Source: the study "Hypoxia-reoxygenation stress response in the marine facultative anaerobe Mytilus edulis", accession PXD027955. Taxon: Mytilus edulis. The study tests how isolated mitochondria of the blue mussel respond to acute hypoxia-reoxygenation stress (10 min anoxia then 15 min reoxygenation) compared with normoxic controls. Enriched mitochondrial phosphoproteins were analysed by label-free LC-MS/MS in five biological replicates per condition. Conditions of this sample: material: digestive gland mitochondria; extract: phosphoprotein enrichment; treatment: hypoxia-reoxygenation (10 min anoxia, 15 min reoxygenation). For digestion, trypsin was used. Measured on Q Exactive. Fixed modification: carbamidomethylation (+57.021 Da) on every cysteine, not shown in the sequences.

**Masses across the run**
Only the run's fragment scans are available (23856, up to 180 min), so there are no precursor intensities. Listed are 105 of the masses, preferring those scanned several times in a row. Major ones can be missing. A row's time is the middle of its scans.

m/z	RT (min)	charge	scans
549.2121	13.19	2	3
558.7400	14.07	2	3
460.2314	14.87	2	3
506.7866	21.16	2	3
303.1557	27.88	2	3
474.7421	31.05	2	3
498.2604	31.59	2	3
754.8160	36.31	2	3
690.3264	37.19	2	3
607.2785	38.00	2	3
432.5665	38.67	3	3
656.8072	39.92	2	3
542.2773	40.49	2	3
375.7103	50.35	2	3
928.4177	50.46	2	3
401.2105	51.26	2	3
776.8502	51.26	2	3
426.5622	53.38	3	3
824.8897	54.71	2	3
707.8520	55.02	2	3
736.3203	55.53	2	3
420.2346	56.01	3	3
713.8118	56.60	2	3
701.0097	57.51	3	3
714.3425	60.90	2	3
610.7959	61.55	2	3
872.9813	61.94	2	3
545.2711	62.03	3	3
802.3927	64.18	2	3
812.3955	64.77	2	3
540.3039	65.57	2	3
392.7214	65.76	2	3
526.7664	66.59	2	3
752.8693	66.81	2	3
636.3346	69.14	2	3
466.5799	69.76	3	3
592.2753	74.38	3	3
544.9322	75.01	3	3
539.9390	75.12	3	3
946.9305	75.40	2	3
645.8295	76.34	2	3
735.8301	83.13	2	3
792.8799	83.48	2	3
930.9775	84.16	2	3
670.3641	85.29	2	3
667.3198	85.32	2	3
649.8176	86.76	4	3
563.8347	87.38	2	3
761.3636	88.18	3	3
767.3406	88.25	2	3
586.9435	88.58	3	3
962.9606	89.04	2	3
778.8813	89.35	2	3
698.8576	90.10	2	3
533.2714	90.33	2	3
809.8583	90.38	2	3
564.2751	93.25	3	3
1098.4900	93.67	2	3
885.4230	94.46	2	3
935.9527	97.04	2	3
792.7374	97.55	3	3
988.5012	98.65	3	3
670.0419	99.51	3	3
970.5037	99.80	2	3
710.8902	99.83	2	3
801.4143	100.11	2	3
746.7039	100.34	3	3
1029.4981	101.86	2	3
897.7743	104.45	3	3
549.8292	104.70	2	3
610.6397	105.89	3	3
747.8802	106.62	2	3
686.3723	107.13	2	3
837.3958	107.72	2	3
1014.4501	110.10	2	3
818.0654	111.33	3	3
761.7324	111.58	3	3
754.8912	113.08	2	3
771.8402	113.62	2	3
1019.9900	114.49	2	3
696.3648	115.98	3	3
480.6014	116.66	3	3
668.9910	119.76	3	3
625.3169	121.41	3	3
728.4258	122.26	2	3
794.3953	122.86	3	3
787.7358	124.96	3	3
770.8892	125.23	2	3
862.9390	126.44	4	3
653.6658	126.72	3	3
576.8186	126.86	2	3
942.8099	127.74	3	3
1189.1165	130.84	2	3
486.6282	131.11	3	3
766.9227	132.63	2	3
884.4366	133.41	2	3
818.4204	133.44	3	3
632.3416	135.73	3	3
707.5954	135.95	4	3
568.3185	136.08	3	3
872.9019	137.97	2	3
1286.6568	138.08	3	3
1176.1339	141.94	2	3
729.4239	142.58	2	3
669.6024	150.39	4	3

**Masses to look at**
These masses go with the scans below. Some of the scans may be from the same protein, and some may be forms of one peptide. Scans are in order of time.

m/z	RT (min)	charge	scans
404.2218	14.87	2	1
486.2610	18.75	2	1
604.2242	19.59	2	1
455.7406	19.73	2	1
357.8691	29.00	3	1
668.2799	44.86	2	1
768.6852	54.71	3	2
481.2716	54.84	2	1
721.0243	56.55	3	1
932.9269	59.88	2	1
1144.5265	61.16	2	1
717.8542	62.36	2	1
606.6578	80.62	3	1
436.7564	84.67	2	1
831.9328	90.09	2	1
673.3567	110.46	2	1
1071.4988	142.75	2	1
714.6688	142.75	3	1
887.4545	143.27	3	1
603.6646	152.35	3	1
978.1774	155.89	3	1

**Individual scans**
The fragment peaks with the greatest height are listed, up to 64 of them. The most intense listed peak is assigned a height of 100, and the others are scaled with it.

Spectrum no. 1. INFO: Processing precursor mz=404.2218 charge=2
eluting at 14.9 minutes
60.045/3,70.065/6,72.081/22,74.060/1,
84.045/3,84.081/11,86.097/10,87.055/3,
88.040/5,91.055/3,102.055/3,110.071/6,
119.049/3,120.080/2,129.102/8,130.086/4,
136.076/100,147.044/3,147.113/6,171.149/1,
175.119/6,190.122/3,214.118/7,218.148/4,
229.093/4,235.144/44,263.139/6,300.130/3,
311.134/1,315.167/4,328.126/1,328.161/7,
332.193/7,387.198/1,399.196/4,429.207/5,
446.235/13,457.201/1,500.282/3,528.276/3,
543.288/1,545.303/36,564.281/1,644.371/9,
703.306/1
Putative peptide: YVVNNAK
Confidence: almost certain
Other contenders: none close
Source protein: Alpha/beta hydrolase fold-3 domain-containing protein (MEDL_12315, A0A8S3QRD0)
Identified fragments: 72.081: imm(V) | 84.081: imm(K-NH3) | 87.055: imm(N) | 129.102: y1-H2O | 130.086: y1-NH3 | 136.076: imm(Y) | 147.113: y1 | 214.118: VN internal | 218.148: y2 | 229.093: NN internal | 235.144: a2 | 263.139: b2 | 300.130: NNA internal | 315.167: y3-NH3 | 328.161: VNN internal | 332.193: y3 | 399.196: VNNA internal | 429.207: y4-NH3 | 446.235: y4 | 528.276: y5-NH3 | 545.303: y5 | 644.371: y6

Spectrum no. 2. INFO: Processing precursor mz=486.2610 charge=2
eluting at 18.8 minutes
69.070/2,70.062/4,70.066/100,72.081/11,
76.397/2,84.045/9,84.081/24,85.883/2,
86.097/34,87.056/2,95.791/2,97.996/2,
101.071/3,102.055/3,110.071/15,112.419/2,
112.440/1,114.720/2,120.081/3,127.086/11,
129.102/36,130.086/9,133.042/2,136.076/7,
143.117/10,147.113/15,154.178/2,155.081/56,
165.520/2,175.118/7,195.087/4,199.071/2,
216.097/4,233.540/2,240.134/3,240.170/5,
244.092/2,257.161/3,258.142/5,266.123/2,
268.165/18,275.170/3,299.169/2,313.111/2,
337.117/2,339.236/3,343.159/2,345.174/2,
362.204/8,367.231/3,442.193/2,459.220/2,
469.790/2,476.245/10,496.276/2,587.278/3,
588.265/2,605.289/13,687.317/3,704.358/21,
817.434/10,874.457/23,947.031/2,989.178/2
Putative peptide: PGIVENSQK
Confidence: almost certain
Other contenders: none close
Source protein: YWHAB_Q_Z (MEDL_42393, A0A8S3TGS3)
Identified fragments: 70.066: imm(P) | 72.081: imm(V) | 84.045: imm(E-H2O) | 84.081: imm(K-NH3) | 86.097: imm(L/I) | 87.056: imm(N) | 101.071: imm(Q) | 102.055: imm(E) | 127.086: a2 | 129.102: y1-H2O | 130.086: y1-NH3 | 147.113: y1 | 155.081: b2 | 216.097: SQ internal | 240.170: a3 | 244.092: EN internal | 257.161: y2-H2O | 258.142: y2-NH3 | 268.165: b3 | 275.170: y2 | 339.236: a4 | 343.159: VEN internal | 345.174: y3-NH3 | 362.204: y3 | 367.231: b4 | 459.220: y4-NH3 | 476.245: y4 | 496.276: b5 | 587.278: y5-H2O | 588.265: y5-NH3 | 605.289: y5 | 704.358: y6 | 817.434: y7 | 874.457: y8

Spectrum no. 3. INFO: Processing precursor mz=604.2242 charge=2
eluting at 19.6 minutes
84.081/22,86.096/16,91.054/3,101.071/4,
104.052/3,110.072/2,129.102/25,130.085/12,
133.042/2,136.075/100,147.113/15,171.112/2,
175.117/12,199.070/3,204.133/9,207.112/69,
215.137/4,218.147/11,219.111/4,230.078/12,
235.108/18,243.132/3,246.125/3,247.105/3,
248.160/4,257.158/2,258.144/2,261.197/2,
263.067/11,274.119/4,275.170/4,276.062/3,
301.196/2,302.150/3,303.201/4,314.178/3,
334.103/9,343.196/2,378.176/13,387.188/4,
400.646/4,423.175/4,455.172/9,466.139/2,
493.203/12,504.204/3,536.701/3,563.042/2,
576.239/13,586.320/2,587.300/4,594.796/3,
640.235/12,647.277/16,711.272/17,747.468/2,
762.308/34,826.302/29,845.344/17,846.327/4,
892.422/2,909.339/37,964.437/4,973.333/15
Putative peptide: AYM(ox)DAM(ox)DCAK
Confidence: almost certain
Other contenders: none close
Source protein: YWHAB_Q_Z (MEDL_42393, A0A8S3TGS3)
Identified fragments: 84.081: imm(K-NH3) | 104.052: imm(M) | 129.102: y1-H2O | 130.085: y1-NH3 | 133.042: imm(C(cam)) | 136.075: imm(Y) | 147.113: y1 | 207.112: a2 | 218.147: y2 | 235.108: b2 | 263.067: M(ox)D internal | 276.062: DC internal | 334.103: M(ox)DA internal | 378.176: y3 | 493.203: y4 | 504.204: b5-CH4SO | 576.239: y5-CH4SO | 640.235: y5 | 647.277: y6-CH4SO | 711.272: y6 | 826.302: y7 | 909.339: y8-CH4SO | 973.333: y8

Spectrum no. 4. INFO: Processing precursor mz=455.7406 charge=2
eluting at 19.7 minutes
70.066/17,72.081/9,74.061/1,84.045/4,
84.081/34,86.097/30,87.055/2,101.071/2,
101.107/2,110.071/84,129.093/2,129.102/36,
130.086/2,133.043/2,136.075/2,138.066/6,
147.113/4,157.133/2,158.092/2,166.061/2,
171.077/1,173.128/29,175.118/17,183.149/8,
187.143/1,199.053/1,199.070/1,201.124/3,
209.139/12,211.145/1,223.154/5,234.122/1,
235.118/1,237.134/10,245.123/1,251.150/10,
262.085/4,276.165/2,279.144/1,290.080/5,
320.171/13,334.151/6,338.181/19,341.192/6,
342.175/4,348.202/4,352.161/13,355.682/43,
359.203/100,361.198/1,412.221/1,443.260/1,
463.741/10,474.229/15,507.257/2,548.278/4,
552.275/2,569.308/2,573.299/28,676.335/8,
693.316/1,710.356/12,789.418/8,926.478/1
Putative peptide: SLHVDPSR
Confidence: almost certain
Other contenders: none close
Source protein: Alpha/beta hydrolase fold-3 domain-containing protein (MEDL_12315, A0A8S3QRD0)
Identified fragments: 70.066: imm(P) | 72.081: imm(V) | 86.097: imm(L/I) | 110.071: imm(H) | 158.092: y1-NH3 | 173.128: a2 | 175.118: y1 | 201.124: b2 | 209.139: HV-CO internal | 223.154: LH-CO internal | 237.134: HV internal | 245.123: y2-NH3 | 251.150: LH internal | 320.171: b3-H2O | 338.181: b3 | 341.192: y3-H2O | 342.175: y3-NH3 | 352.161: HVD internal | 355.682: y6^2 | 359.203: y3 | 412.221: y7^2 | 474.229: y4 | 552.275: b5 | 573.299: y5 | 710.356: y6

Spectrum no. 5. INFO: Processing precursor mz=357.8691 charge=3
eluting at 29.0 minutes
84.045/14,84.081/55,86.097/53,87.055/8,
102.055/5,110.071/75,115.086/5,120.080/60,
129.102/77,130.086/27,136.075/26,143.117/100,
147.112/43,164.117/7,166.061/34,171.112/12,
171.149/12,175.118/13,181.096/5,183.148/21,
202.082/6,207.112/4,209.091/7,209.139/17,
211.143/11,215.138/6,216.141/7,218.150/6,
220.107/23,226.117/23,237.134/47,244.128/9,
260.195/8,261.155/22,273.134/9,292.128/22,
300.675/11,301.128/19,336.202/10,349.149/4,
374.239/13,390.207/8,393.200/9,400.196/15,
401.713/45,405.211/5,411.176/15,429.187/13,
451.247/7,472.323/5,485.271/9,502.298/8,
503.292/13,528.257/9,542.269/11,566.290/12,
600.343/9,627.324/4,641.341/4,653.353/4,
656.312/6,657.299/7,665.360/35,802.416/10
Putative peptide: AVVHYQLNK
Confidence: almost certain
Other contenders: none close
Source protein: C1q domain-containing protein (MEDL_44965, A0A8S3TFF3)
Identified fragments: 84.045: imm(Q-NH3) | 84.081: imm(K-NH3) | 86.097: imm(L/I) | 87.055: imm(N) | 110.071: imm(H) | 129.102: y1-H2O | 130.086: y1-NH3 | 136.075: imm(Y) | 143.117: a2 | 147.112: y1 | 171.112: b2 | 209.139: VH-CO internal | 237.134: VH internal | 244.128: y2-NH3 | 261.155: y2 | 273.134: HY-CO internal | 292.128: YQ internal | 301.128: HY internal | 336.202: VVH internal | 374.239: y3 | 393.200: y6-NH3^2 | 400.196: VHY internal | 401.713: y6^2 | 405.211: YQL internal | 429.187: HYQ internal | 451.247: y7^2 | 485.271: y4-NH3 | 502.298: y4 | 528.257: VHYQ internal | 542.269: HYQL internal | 665.360: y5 | 802.416: y6

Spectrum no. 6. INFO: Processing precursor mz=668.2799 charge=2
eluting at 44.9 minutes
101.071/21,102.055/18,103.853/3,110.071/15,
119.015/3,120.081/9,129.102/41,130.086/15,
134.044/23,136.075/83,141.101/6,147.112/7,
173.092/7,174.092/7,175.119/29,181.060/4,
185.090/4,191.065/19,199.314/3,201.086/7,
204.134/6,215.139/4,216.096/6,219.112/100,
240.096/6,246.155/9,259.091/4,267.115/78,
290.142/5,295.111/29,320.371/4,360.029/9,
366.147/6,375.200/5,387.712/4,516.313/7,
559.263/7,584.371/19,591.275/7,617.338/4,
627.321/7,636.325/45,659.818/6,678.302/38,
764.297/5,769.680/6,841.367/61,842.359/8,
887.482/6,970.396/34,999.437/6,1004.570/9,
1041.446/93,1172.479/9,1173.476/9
Putative peptide: YMAEYSSEEAR
Confidence: almost certain
Other contenders: none close
Source protein: YWHAB_Q_Z (MEDL_42393, A0A8S3TGS3)
Identified fragments: 102.055: imm(E) | 136.075: imm(Y) | 173.092: AE-CO internal | 175.119: y1 | 201.086: AE internal | 246.155: y2 | 259.091: EE internal | 267.115: a2 | 295.111: b2 | 366.147: b3 | 375.200: y3 | 591.275: y5 | 678.302: y6 | 841.367: y7 | 970.396: y8 | 1041.446: y9 | 1172.479: y10 | 1173.476: y10 isotope

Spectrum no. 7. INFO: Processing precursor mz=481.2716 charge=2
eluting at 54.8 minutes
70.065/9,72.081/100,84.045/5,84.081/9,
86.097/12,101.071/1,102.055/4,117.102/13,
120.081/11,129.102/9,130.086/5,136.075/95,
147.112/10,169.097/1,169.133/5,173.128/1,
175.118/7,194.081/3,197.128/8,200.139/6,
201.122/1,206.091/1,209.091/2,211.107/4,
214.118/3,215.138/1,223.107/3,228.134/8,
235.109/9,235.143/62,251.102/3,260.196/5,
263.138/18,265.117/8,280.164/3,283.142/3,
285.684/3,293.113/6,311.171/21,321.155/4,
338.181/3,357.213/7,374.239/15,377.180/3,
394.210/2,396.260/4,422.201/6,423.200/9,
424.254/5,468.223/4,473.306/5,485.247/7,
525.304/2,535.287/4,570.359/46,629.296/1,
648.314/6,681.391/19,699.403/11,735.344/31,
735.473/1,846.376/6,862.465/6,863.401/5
Putative peptide: VYEPVNLK
Confidence: almost certain
Other contenders: none close
Source protein: Alpha/beta hydrolase fold-3 domain-containing protein (MEDL_12315, A0A8S3QRD0)
Identified fragments: 70.065: imm(P) | 72.081: imm(V) | 84.045: imm(E-H2O) | 84.081: imm(K-NH3) | 86.097: imm(L/I) | 102.055: imm(E) | 129.102: y1-H2O | 130.086: y1-NH3 | 136.075: imm(Y) | 147.112: y1 | 169.133: PV-CO internal | 197.128: PV internal | 214.118: VN internal | 235.143: a2 | 260.196: y2 | 263.138: b2 | 265.117: YE-CO internal | 285.684: y5^2 | 293.113: YE internal | 311.171: PVN internal | 357.213: y3-NH3 | 374.239: y3 | 424.254: PVNL internal | 473.306: y4 | 570.359: y5 | 681.391: y6-H2O | 699.403: y6 | 862.465: y7
Probable second peptide in the scan: VQSYFYR/2 at m/z 481.74, with 175.118: y1 | 228.134: b2 | 338.181: y2 | 485.247: y3 | 648.314: y4 | 735.344: y5 | 863.401: y6

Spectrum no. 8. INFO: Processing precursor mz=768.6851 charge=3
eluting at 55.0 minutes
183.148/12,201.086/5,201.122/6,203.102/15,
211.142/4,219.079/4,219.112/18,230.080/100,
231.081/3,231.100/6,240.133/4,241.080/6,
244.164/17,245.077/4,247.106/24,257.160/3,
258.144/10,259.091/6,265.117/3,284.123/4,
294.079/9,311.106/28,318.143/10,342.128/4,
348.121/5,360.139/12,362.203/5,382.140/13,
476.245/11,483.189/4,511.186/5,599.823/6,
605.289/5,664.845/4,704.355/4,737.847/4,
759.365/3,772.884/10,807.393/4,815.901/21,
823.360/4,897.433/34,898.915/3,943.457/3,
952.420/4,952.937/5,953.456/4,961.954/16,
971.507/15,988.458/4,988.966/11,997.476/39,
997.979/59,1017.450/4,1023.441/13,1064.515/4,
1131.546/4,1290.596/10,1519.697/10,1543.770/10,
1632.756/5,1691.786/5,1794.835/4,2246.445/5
Against scan 2, this peptide measures about 1332.53 Da heavier. Recurring here: that scan's y3, y4, y5 and y6.
Putative peptide: YM(ox)AEYSSEEARPGIVENSQK
Confidence: almost certain
Other contenders: none close
Source protein: YWHAB_Q_Z (MEDL_42393, A0A8S3TGS3)
Identified fragments: 247.106: b2-CH4SO | 257.160: y2-H2O | 258.144: y2-NH3 | 311.106: b2 | 318.143: b3-CH4SO | 348.121: M(ox)AE internal | 362.203: y3 | 382.140: b3 | 476.245: y4 | 483.189: a4 | 511.186: b4 | 599.823: y11^2 | 605.289: y5 | 704.355: y6 | 807.393: y15-NH3^2 | 815.901: y15^2 | 897.433: y16^2 | 952.937: y17-H2O^2 | 953.456: y17-NH3^2 | 961.954: y17^2 | 971.507: y9 | 988.458: y18-H2O^2 | 988.966: y18-NH3^2 | 997.476: y18^2 | 997.979: y18^2 isotope | 1543.770: y14

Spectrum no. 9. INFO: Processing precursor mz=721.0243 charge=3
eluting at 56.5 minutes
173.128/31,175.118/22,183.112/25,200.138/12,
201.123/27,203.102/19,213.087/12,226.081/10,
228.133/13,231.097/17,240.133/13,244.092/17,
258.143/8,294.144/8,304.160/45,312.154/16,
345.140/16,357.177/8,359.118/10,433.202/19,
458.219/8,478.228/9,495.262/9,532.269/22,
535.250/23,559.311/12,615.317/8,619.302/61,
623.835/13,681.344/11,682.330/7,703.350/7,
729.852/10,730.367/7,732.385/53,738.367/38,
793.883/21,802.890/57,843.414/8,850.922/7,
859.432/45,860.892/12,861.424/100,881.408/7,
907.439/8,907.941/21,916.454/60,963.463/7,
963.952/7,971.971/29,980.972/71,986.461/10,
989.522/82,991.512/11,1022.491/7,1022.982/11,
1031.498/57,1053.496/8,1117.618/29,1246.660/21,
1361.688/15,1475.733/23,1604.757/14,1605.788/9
Putative peptide: VTENLENDEKKELSVEER
Confidence: almost certain
Other contenders: none close
Source protein: YWHAB_Q_Z (MEDL_42393, A0A8S3TGS3)
Identified fragments: 173.128: a2 | 175.118: y1 | 183.112: b2-H2O | 200.138: NL-CO internal | 201.123: b2 | 203.102: TE-CO internal | 213.087: TE-H2O internal | 226.081: EN-H2O internal | 228.133: NL internal | 231.097: TE internal | 240.133: EK-H2O internal | 244.092: EN internal | 258.143: EK internal | 304.160: y2 | 312.154: b3-H2O | 345.140: TEN internal | 357.177: ENL internal | 359.118: END internal | 433.202: y3 | 458.219: TENL internal | 495.262: y8^2 | 532.269: y4 | 559.311: y9^2 | 615.317: y10-NH3^2 | 619.302: y5 | 623.835: y10^2 | 681.344: y11^2 | 729.852: y12-NH3^2 | 732.385: y6 | 738.367: y12^2 | 793.883: y13-H2O^2 | 802.890: y13^2 | 843.414: y7-H2O | 850.922: y14-NH3^2 | 859.432: y14^2 | 861.424: y7 | 907.439: y15-H2O^2 | 907.941: y15-NH3^2 | 916.454: y15^2 | 971.971: y16-H2O^2 | 980.972: y16^2 | 989.522: y8 | 1022.491: y17-H2O^2 | 1022.982: y17-NH3^2 | 1031.498: y17^2 | 1117.618: y9 | 1246.660: y10 | 1361.688: y11 | 1475.733: y12 | 1604.757: y13

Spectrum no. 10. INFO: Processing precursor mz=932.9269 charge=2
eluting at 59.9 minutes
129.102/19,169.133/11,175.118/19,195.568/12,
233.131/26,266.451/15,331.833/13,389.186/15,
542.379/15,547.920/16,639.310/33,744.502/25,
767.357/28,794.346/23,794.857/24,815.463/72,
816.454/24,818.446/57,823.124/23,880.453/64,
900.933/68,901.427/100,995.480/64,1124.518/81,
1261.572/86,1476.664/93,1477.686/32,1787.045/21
Putative peptide: M(ox)IQSQHEDLQSEFTR
Confidence: almost certain
Other contenders: none close
Source protein: GOLIM4 (MEDL_21314, A0A8S3RPS2)
Identified fragments: 175.118: y1 | 233.131: a2 | 389.186: b3 | 639.310: y5 | 767.357: y6 | 794.346: y13-NH3^2 | 880.453: y7 | 900.933: p-CH4SO^2 | 901.427: p-CH4SO^2 isotope | 995.480: y8 | 1124.518: y9 | 1261.572: y10 | 1476.664: y12

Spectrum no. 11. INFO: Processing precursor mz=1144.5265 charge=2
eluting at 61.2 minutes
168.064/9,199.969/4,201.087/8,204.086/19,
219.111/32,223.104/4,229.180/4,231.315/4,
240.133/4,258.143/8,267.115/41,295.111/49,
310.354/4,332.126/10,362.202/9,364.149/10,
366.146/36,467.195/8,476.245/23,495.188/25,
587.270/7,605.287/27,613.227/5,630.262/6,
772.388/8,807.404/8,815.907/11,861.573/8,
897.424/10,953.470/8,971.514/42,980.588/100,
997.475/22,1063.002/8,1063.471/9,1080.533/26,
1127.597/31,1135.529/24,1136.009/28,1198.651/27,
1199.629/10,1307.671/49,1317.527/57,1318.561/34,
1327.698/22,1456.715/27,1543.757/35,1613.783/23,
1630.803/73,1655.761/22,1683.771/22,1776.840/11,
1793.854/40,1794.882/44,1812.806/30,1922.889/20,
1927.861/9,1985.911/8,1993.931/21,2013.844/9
Compared with scan 8, the neutral mass is about 16.00 Da lighter. Recurring here: scan 8's y3, y4, y5, y9, y14, y15^2, y16^2 and y18^2. Shifted by that mass: scan 8's b2 to 295.111, b3 to 366.146, b4 to 495.188.
Putative peptide: YMAEYSSEEARPGIVENSQK
Confidence: almost certain
Other contenders: none close
Source protein: YWHAB_Q_Z (MEDL_42393, A0A8S3TGS3)
Identified fragments: 201.087: AE internal | 258.143: y2-NH3 | 267.115: a2 | 295.111: b2 | 332.126: MAE internal | 362.202: y3 | 364.149: AEY internal | 366.146: b3 | 467.195: a4 | 476.245: y4 | 495.188: b4 | 587.270: y5-H2O | 605.287: y5 | 772.388: y14^2 | 807.404: y15-NH3^2 | 815.907: y15^2 | 897.424: y16^2 | 971.514: y9 | 997.475: y18^2 | 1063.002: y19^2 | 1127.597: y10 | 1135.529: p-H2O^2 | 1136.009: p-NH3^2 | 1198.651: y11 | 1317.527: b11 | 1327.698: y12 | 1456.715: y13 | 1543.757: y14 | 1613.783: y15-NH3 | 1630.803: y15 | 1655.761: a15 | 1683.771: b15 | 1776.840: y16-NH3 | 1793.854: y16 | 1812.806: b16 | 1922.889: y17 | 1993.931: y18

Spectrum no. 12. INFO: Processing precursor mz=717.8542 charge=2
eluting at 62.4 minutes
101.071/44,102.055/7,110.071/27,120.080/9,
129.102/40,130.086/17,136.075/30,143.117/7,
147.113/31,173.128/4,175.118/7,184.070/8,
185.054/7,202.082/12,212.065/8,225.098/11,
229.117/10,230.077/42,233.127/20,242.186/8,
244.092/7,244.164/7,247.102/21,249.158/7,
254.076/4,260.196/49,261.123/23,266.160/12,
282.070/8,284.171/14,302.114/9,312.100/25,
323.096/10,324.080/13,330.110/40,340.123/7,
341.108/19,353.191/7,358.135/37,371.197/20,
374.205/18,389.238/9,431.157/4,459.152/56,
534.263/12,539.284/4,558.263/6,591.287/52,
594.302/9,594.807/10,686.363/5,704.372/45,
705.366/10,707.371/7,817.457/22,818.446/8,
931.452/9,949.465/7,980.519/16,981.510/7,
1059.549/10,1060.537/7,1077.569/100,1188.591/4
Putative peptide: NDQPYILGYSHK
Confidence: almost certain
Other contenders: none close
Source protein: C1q domain-containing protein (MEDL_44965, A0A8S3TFF3)
Identified fragments: 101.071: imm(Q) | 110.071: imm(H) | 129.102: y1-H2O | 130.086: y1-NH3 | 136.075: imm(Y) | 147.113: y1 | 202.082: a2 | 212.065: b2-H2O | 225.098: SH internal | 230.077: b2 | 233.127: PY-CO internal | 244.092: DQ internal | 261.123: PY internal | 266.160: y2-H2O | 284.171: y2 | 340.123: b3-H2O | 341.108: b3-NH3 | 353.191: y3-H2O | 358.135: b3 | 374.205: PYI internal | 534.263: y4 | 539.284: y9^2 | 591.287: y5 | 594.807: y10-NH3^2 | 686.363: y6-H2O | 704.372: y6 | 707.371: PYILGY internal | 817.457: y7 | 980.519: y8 | 1060.537: y9-NH3 | 1077.569: y9 | 1188.591: y10-NH3

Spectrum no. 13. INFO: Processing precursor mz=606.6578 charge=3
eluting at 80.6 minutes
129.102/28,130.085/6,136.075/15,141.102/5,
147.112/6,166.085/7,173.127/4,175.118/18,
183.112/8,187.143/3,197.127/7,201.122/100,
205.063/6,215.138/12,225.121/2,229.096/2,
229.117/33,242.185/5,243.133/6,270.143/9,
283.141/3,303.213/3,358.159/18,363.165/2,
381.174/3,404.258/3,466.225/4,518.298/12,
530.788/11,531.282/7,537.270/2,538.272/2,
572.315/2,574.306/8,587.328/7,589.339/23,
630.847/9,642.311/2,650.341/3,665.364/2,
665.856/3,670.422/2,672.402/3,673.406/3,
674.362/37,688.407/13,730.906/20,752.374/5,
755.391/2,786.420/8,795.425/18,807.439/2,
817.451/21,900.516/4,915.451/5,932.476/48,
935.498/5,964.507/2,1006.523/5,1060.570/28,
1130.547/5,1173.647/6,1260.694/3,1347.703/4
Putative peptide: DLEISSLKDEVANTKR
Confidence: almost certain
Other contenders: none close
Source protein: GOLIM4 (MEDL_21314, A0A8S3RPS2)
Identified fragments: 175.118: y1 | 201.122: a2 | 215.138: LE-CO internal | 225.121: LE-H2O internal | 229.117: b2 | 242.185: LK internal | 243.133: LE internal | 303.213: y2 | 358.159: b3 | 404.258: y3 | 518.298: y4 | 530.788: y9^2 | 572.315: y5-NH3 | 587.328: y10^2 | 589.339: y5 | 630.847: y11^2 | 674.362: y12^2 | 688.407: y6 | 730.906: y13^2 | 786.420: y14-H2O^2 | 795.425: y14^2 | 817.451: y7 | 915.451: y8-NH3 | 932.476: y8 | 1060.570: y9 | 1130.547: b10 | 1173.647: y10 | 1260.694: y11

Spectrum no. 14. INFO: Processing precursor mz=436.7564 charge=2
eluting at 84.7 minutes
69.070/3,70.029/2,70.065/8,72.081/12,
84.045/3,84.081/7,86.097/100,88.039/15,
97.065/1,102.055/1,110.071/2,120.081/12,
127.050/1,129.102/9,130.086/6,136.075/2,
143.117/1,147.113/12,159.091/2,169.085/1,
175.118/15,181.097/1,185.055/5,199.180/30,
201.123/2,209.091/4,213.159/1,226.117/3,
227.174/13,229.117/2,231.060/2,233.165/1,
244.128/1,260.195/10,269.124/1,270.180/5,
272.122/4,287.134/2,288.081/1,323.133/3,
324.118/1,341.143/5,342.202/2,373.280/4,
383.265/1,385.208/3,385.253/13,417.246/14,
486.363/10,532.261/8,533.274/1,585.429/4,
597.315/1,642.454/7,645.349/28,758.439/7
Putative peptide: SIPSDLIK
Confidence: less likely
Other contenders: SIPSDILK, less likely
The sequence fits with Ile and with Leu.
Source protein: Tesmin/TSO1-like CXC domain-containing protein (MEDL_33973, A0A8S3SJS1), if the peptide is right
Identified fragments for the leading candidate: 70.065: imm(P) | 84.081: imm(K-NH3) | 86.097: imm(L/I) | 88.039: imm(D) | 129.102: y1-H2O | 130.086: y1-NH3 | 147.113: y1 | 201.123: b2 | 260.195: y2 | 270.180: a3 | 342.202: DLI internal | 373.280: y3 | 385.208: b4

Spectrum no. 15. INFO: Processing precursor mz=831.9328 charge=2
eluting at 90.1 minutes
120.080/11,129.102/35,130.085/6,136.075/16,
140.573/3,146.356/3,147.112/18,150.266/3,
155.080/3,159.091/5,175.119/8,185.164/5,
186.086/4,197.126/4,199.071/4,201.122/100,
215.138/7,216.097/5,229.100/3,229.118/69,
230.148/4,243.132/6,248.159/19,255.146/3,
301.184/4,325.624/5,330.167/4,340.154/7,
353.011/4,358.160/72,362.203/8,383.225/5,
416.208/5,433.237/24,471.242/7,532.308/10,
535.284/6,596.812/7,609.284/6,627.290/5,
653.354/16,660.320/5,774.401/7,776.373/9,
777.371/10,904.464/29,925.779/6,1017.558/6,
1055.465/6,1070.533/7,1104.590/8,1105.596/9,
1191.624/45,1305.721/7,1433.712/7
Putative peptide: DLEISSLKDEVANTK picked at isotope +1
Confidence: almost certain
Other contenders: none close
Source protein: GOLIM4 (MEDL_21314, A0A8S3RPS2)
Identified fragments: 129.102: y1-H2O | 130.085: y1-NH3 | 147.112: y1 | 186.086: AN internal | 201.122: a2 | 215.138: LE-CO internal | 216.097: NT internal | 229.118: b2 | 230.148: y2-H2O | 243.132: LE internal | 248.159: y2 | 330.167: a3 | 340.154: b3-H2O | 358.160: b3 | 362.203: y3 | 416.208: y4-NH3 | 433.237: y4 | 471.242: b4 | 532.308: y5 | 627.290: b6-H2O | 776.373: y7 | 777.371: y7 isotope | 904.464: y8 | 1017.558: y9 | 1104.590: y10 | 1105.596: y10 isotope | 1191.624: y11

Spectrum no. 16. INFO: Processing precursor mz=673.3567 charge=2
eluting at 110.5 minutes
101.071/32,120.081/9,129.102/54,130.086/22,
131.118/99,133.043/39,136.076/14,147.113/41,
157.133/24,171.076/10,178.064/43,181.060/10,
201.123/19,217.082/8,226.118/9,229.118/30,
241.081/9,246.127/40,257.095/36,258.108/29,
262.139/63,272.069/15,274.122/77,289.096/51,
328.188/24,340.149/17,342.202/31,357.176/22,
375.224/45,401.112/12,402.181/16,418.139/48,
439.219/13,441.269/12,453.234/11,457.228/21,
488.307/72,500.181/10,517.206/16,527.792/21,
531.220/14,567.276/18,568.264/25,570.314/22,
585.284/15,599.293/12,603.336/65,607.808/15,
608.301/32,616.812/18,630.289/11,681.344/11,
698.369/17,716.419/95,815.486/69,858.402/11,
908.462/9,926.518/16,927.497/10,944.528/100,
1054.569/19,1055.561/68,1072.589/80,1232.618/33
Putative peptide: ICQEVLDLLDK
Confidence: almost certain
Other contenders: none close
Source protein: YWHAB_Q_Z (MEDL_42393, A0A8S3TGS3)
Identified fragments: 101.071: imm(Q) | 129.102: y1-H2O | 130.086: y1-NH3 | 133.043: imm(C(cam)) | 147.113: y1 | 201.123: EV-CO internal | 229.118: EV internal | 246.127: a2 | 258.108: QE internal | 262.139: y2 | 274.122: b2 | 289.096: CQ internal | 328.188: VLD internal | 342.202: EVL internal | 357.176: QEV internal | 375.224: y3 | 402.181: b3 | 418.139: CQE internal | 441.269: VLDL internal | 457.228: EVLD internal | 488.307: y4 | 517.206: CQEV internal | 527.792: y9-H2O^2 | 531.220: b4 | 603.336: y5 | 607.808: y10-H2O^2 | 608.301: y10-NH3^2 | 616.812: y10^2 | 630.289: b5 | 716.419: y6 | 815.486: y7 | 858.402: b7 | 926.518: y8-H2O | 927.497: y8-NH3 | 944.528: y8 | 1054.569: y9-H2O | 1055.561: y9-NH3 | 1072.589: y9 | 1232.618: y10

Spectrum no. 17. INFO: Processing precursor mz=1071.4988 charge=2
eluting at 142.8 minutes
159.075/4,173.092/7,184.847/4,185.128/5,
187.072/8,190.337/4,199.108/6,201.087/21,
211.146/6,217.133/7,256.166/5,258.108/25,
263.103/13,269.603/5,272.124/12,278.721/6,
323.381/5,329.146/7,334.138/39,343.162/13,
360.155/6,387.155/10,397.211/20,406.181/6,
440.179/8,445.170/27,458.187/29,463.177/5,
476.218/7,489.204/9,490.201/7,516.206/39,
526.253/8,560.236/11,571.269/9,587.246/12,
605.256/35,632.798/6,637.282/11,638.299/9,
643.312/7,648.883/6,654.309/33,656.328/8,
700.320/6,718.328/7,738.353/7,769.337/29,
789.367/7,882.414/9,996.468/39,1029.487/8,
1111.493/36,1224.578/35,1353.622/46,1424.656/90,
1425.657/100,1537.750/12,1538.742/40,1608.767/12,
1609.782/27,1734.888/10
Putative peptide: EAFDAAIAELDNLDQESYK
Confidence: almost certain
Other contenders: none close
Source protein: YWHAB_Q_Z (MEDL_42393, A0A8S3TGS3)
Identified fragments: 159.075: DA-CO internal | 173.092: a2 | 185.128: AI internal | 187.072: DA internal | 201.087: b2 | 256.166: AAI internal | 258.108: QE internal | 263.103: FD internal | 334.138: AFD internal | 343.162: LDN internal | 397.211: y3 | 445.170: b4-H2O | 458.187: DNLD internal | 463.177: b4 | 516.206: b5-H2O | 526.253: y4 | 587.246: b6-H2O | 605.256: b6 | 637.282: y5-NH3 | 654.309: y5 | 700.320: b7-H2O | 769.337: y6 | 789.367: b8 | 882.414: y7 | 996.468: y8 | 1111.493: y9 | 1224.578: y10 | 1353.622: y11 | 1424.656: y12 | 1425.657: y12 isotope | 1537.750: y13 | 1608.767: y14

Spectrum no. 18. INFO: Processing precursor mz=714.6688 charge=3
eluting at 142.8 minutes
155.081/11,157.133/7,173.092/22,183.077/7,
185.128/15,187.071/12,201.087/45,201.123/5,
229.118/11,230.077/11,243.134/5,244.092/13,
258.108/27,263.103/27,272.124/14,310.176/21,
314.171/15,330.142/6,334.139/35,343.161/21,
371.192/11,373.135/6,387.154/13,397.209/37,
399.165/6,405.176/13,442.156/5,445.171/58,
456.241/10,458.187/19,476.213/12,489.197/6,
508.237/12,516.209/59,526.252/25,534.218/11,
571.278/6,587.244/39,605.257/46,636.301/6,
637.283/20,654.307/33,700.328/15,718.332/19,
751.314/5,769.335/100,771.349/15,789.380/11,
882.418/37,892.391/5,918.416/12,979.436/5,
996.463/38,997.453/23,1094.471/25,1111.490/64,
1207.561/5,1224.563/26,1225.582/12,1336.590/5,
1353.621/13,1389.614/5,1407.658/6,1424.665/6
The same neutral mass as scan 17, in a different charge state and at about the same time. The peaks in common include that scan's y5, y6, y7, y8, y9, y10, y11 and y12.
Putative peptide: EAFDAAIAELDNLDQESYK
Confidence: almost certain
Other contenders: none close
Source protein: YWHAB_Q_Z (MEDL_42393, A0A8S3TGS3)
Identified fragments: 157.133: AI-CO internal | 173.092: a2 | 183.077: b2-H2O | 185.128: AI internal | 187.071: DA internal | 201.087: b2 | 201.123: LD-CO internal | 229.118: LD internal | 230.077: DN internal | 243.134: EL internal | 244.092: DQ internal | 258.108: QE internal | 263.103: FD internal | 310.176: y2 | 314.171: IAE internal | 330.142: b3-H2O | 334.139: AFD internal | 343.161: LDN internal | 371.192: DAAI internal | 373.135: DQE internal | 397.209: y3 | 405.176: AFDA internal | 445.171: b4-H2O | 458.187: DNLD internal | 508.237: y4-H2O | 516.209: b5-H2O | 526.252: y4 | 534.218: b5 | 587.244: b6-H2O | 605.257: b6 | 636.301: y5-H2O | 637.283: y5-NH3 | 654.307: y5 | 700.328: b7-H2O | 718.332: b7 | 751.314: y6-H2O | 769.335: y6 | 789.380: b8 | 882.418: y7 | 918.416: b9 | 979.436: y8-NH3 | 996.463: y8 | 1094.471: y9-NH3 | 1111.490: y9 | 1207.561: y10-NH3 | 1224.563: y10 | 1336.590: y11-NH3 | 1353.621: y11 | 1424.665: y12

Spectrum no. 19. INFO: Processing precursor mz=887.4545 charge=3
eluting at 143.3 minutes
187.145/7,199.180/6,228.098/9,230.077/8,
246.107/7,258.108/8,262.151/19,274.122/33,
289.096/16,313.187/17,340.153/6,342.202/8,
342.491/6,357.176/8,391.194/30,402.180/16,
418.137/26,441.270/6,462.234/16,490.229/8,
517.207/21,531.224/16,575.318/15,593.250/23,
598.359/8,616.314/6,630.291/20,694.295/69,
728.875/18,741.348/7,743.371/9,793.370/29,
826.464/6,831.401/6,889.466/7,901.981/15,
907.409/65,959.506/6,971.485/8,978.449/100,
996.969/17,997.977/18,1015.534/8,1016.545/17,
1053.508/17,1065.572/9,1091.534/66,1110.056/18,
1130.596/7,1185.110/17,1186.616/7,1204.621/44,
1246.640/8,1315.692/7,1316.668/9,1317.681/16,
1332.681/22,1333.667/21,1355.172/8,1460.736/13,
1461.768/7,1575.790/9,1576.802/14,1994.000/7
Compared with scan 16, the neutral mass is about 1314.64 Da heavier. Shared peaks include that scan's b2, b3, b4 and b5. Moved by the same mass: scan 16's y1 to 1461.768 (y13 here), y2 to 1576.802 (y14 here).
Putative peptide: ICQEVLDLLDKQ(deam)LLANVTSDESR
Confidence: highly likely
Other contenders: none close
Source protein: YWHAB_Q_Z (MEDL_42393, A0A8S3TGS3)
Identified fragments: 258.108: QE internal | 262.151: y2 | 274.122: b2 | 289.096: CQ internal | 342.202: EVL internal | 357.176: QEV internal | 391.194: y3 | 402.180: b3 | 418.137: CQE internal | 441.270: VLDL internal | 517.207: CQEV internal | 531.224: b4 | 593.250: y5 | 630.291: b5 | 694.295: y6 | 728.875: b12^2 | 743.371: b6 | 793.370: y7 | 901.981: y16^2 | 907.409: y8 | 959.506: y17^2 | 971.485: b8 | 978.449: y9 | 1065.572: y19^2 | 1091.534: y10 | 1185.110: y21-H2O^2 | 1186.616: y11-H2O | 1204.621: y11 | 1333.667: y12 | 1461.768: y13 | 1576.802: y14

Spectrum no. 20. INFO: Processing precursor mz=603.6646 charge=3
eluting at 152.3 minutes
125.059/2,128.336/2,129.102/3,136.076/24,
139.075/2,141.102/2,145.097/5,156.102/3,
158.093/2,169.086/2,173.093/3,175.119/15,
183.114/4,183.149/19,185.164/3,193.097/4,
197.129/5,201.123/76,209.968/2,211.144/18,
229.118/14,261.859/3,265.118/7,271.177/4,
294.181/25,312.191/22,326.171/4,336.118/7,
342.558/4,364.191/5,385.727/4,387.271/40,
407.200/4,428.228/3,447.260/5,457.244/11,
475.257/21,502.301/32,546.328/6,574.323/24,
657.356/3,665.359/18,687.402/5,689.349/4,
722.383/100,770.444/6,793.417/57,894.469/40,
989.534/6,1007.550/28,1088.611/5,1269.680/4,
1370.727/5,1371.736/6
Putative peptide: DLPLTYVLTAGYDVLR
Confidence: almost certain
Other contenders: none close
Source protein: Alpha/beta hydrolase fold-3 domain-containing protein (MEDL_12315, A0A8S3QRD0)
Identified fragments: 136.076: imm(Y) | 145.097: TA-CO internal | 158.093: y1-NH3 | 173.093: TA internal | 175.119: y1 | 183.149: LP-CO internal | 201.123: a2 | 211.144: LP internal | 229.118: b2 | 265.118: TY internal | 271.177: y2-NH3 | 294.181: PLT-H2O internal | 312.191: PLT internal | 326.171: b3 | 336.118: GYD internal | 387.271: y3 | 475.257: PLTY internal | 502.301: y4 | 574.323: PLTYV internal | 665.359: y5 | 687.402: PLTYVL internal | 722.383: y6 | 793.417: y7 | 894.469: y8 | 989.534: y9-H2O | 1007.550: y9 | 1088.611: y10-H2O | 1269.680: y11 | 1370.727: y12 | 1371.736: y12 isotope

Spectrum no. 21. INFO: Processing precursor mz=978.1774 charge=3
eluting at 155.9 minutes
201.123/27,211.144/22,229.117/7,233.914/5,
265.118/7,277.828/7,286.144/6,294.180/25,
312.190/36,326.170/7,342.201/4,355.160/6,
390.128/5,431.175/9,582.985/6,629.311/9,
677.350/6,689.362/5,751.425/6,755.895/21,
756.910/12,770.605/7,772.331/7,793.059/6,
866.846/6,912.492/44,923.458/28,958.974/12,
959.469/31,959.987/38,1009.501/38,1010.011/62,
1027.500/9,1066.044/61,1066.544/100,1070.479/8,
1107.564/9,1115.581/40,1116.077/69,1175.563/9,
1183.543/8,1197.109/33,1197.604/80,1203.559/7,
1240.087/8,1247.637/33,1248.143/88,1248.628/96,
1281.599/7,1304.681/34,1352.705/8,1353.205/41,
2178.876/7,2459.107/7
Putative peptide: DLPLTYVLTAGYDVLRDDGLIYYQR
Confidence: almost certain
Other contenders: none close
Source protein: Alpha/beta hydrolase fold-3 domain-containing protein (MEDL_12315, A0A8S3QRD0)
Identified fragments: 201.123: a2 | 229.117: b2 | 294.180: PLT-H2O internal | 312.190: PLT internal | 326.170: b3 | 629.311: y4 | 755.895: y12^2 | 912.492: y7 | 923.458: y15^2 | 958.974: y16^2 | 1009.501: y17^2 | 1010.011: y17^2 isotope | 1066.044: y18^2 | 1066.544: y18^2 isotope | 1115.581: y19^2 | 1116.077: y19^2 isotope | 1197.109: y20^2 | 1197.604: y20^2 isotope | 1247.637: y21^2 | 1248.143: y21^2 isotope | 1281.599: y10-NH3 | 1352.705: y23^2

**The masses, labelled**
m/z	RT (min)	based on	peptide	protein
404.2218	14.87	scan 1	YVVNNAK	Alpha/beta hydrolase fold-3 domain-containing protein (A0A8S3QRD0)
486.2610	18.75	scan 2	PGIVENSQK	YWHAB_Q_Z (A0A8S3TGS3)
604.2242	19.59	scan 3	AYM(ox)DAM(ox)DCAK	YWHAB_Q_Z (A0A8S3TGS3)
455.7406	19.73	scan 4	SLHVDPSR	Alpha/beta hydrolase fold-3 domain-containing protein (A0A8S3QRD0)
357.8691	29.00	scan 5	AVVHYQLNK	C1q domain-containing protein (A0A8S3TFF3)
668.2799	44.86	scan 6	YMAEYSSEEAR	YWHAB_Q_Z (A0A8S3TGS3)
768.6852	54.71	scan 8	YM(ox)AEYSSEEARPGIVENSQK	YWHAB_Q_Z (A0A8S3TGS3)
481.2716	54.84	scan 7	VYEPVNLK	Alpha/beta hydrolase fold-3 domain-containing protein (A0A8S3QRD0)
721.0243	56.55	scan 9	VTENLENDEKKELSVEER	YWHAB_Q_Z (A0A8S3TGS3)
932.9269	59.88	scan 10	M(ox)IQSQHEDLQSEFTR	GOLIM4 (A0A8S3RPS2)
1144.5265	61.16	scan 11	YMAEYSSEEARPGIVENSQK	YWHAB_Q_Z (A0A8S3TGS3)
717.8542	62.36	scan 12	NDQPYILGYSHK	C1q domain-containing protein (A0A8S3TFF3)
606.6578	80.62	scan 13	DLEISSLKDEVANTKR	GOLIM4 (A0A8S3RPS2)
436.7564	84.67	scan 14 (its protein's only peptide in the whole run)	SIPSDLIK (only a guess)	Tesmin/TSO1-like CXC domain-containing protein (A0A8S3SJS1), if the peptide is right (rests on one peptide)
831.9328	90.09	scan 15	DLEISSLKDEVANTK picked at isotope +1	GOLIM4 (A0A8S3RPS2)
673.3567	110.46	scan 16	ICQEVLDLLDK	YWHAB_Q_Z (A0A8S3TGS3)
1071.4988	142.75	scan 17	EAFDAAIAELDNLDQESYK	YWHAB_Q_Z (A0A8S3TGS3)
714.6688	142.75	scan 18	EAFDAAIAELDNLDQESYK	YWHAB_Q_Z (A0A8S3TGS3)
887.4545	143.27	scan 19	ICQEVLDLLDKQ(deam)LLANVTSDESR	YWHAB_Q_Z (A0A8S3TGS3)
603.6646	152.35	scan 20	DLPLTYVLTAGYDVLR	Alpha/beta hydrolase fold-3 domain-containing protein (A0A8S3QRD0)
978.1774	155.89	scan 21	DLPLTYVLTAGYDVLRDDGLIYYQR	Alpha/beta hydrolase fold-3 domain-containing protein (A0A8S3QRD0)

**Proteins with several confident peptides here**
- Scans 1, 4, 7, 20 and 21: 5 peptides of Alpha/beta hydrolase fold-3 domain-containing protein (MEDL_12315, A0A8S3QRD0). These scans cover residues 138-145, 209-223 and 374-398 of its 446 residues.
- Scans 2, 3, 6, 8, 9, 11, 16, 17, 18 and 19: 8 peptides of YWHAB_Q_Z (MEDL_42393, A0A8S3TGS3). These scans cover residues 32-49, 101-123, 136-165 and 202-220 of its 248 residues.
- Scans 5 and 12: 2 peptides of C1q domain-containing protein (MEDL_44965, A0A8S3TFF3). These scans cover residues 107-127 of its 176 residues.
- Scans 10, 13 and 15: 3 peptides of GOLIM4 (MEDL_21314, A0A8S3RPS2). These scans cover residues 90-104 and 135-150 of its 599 residues.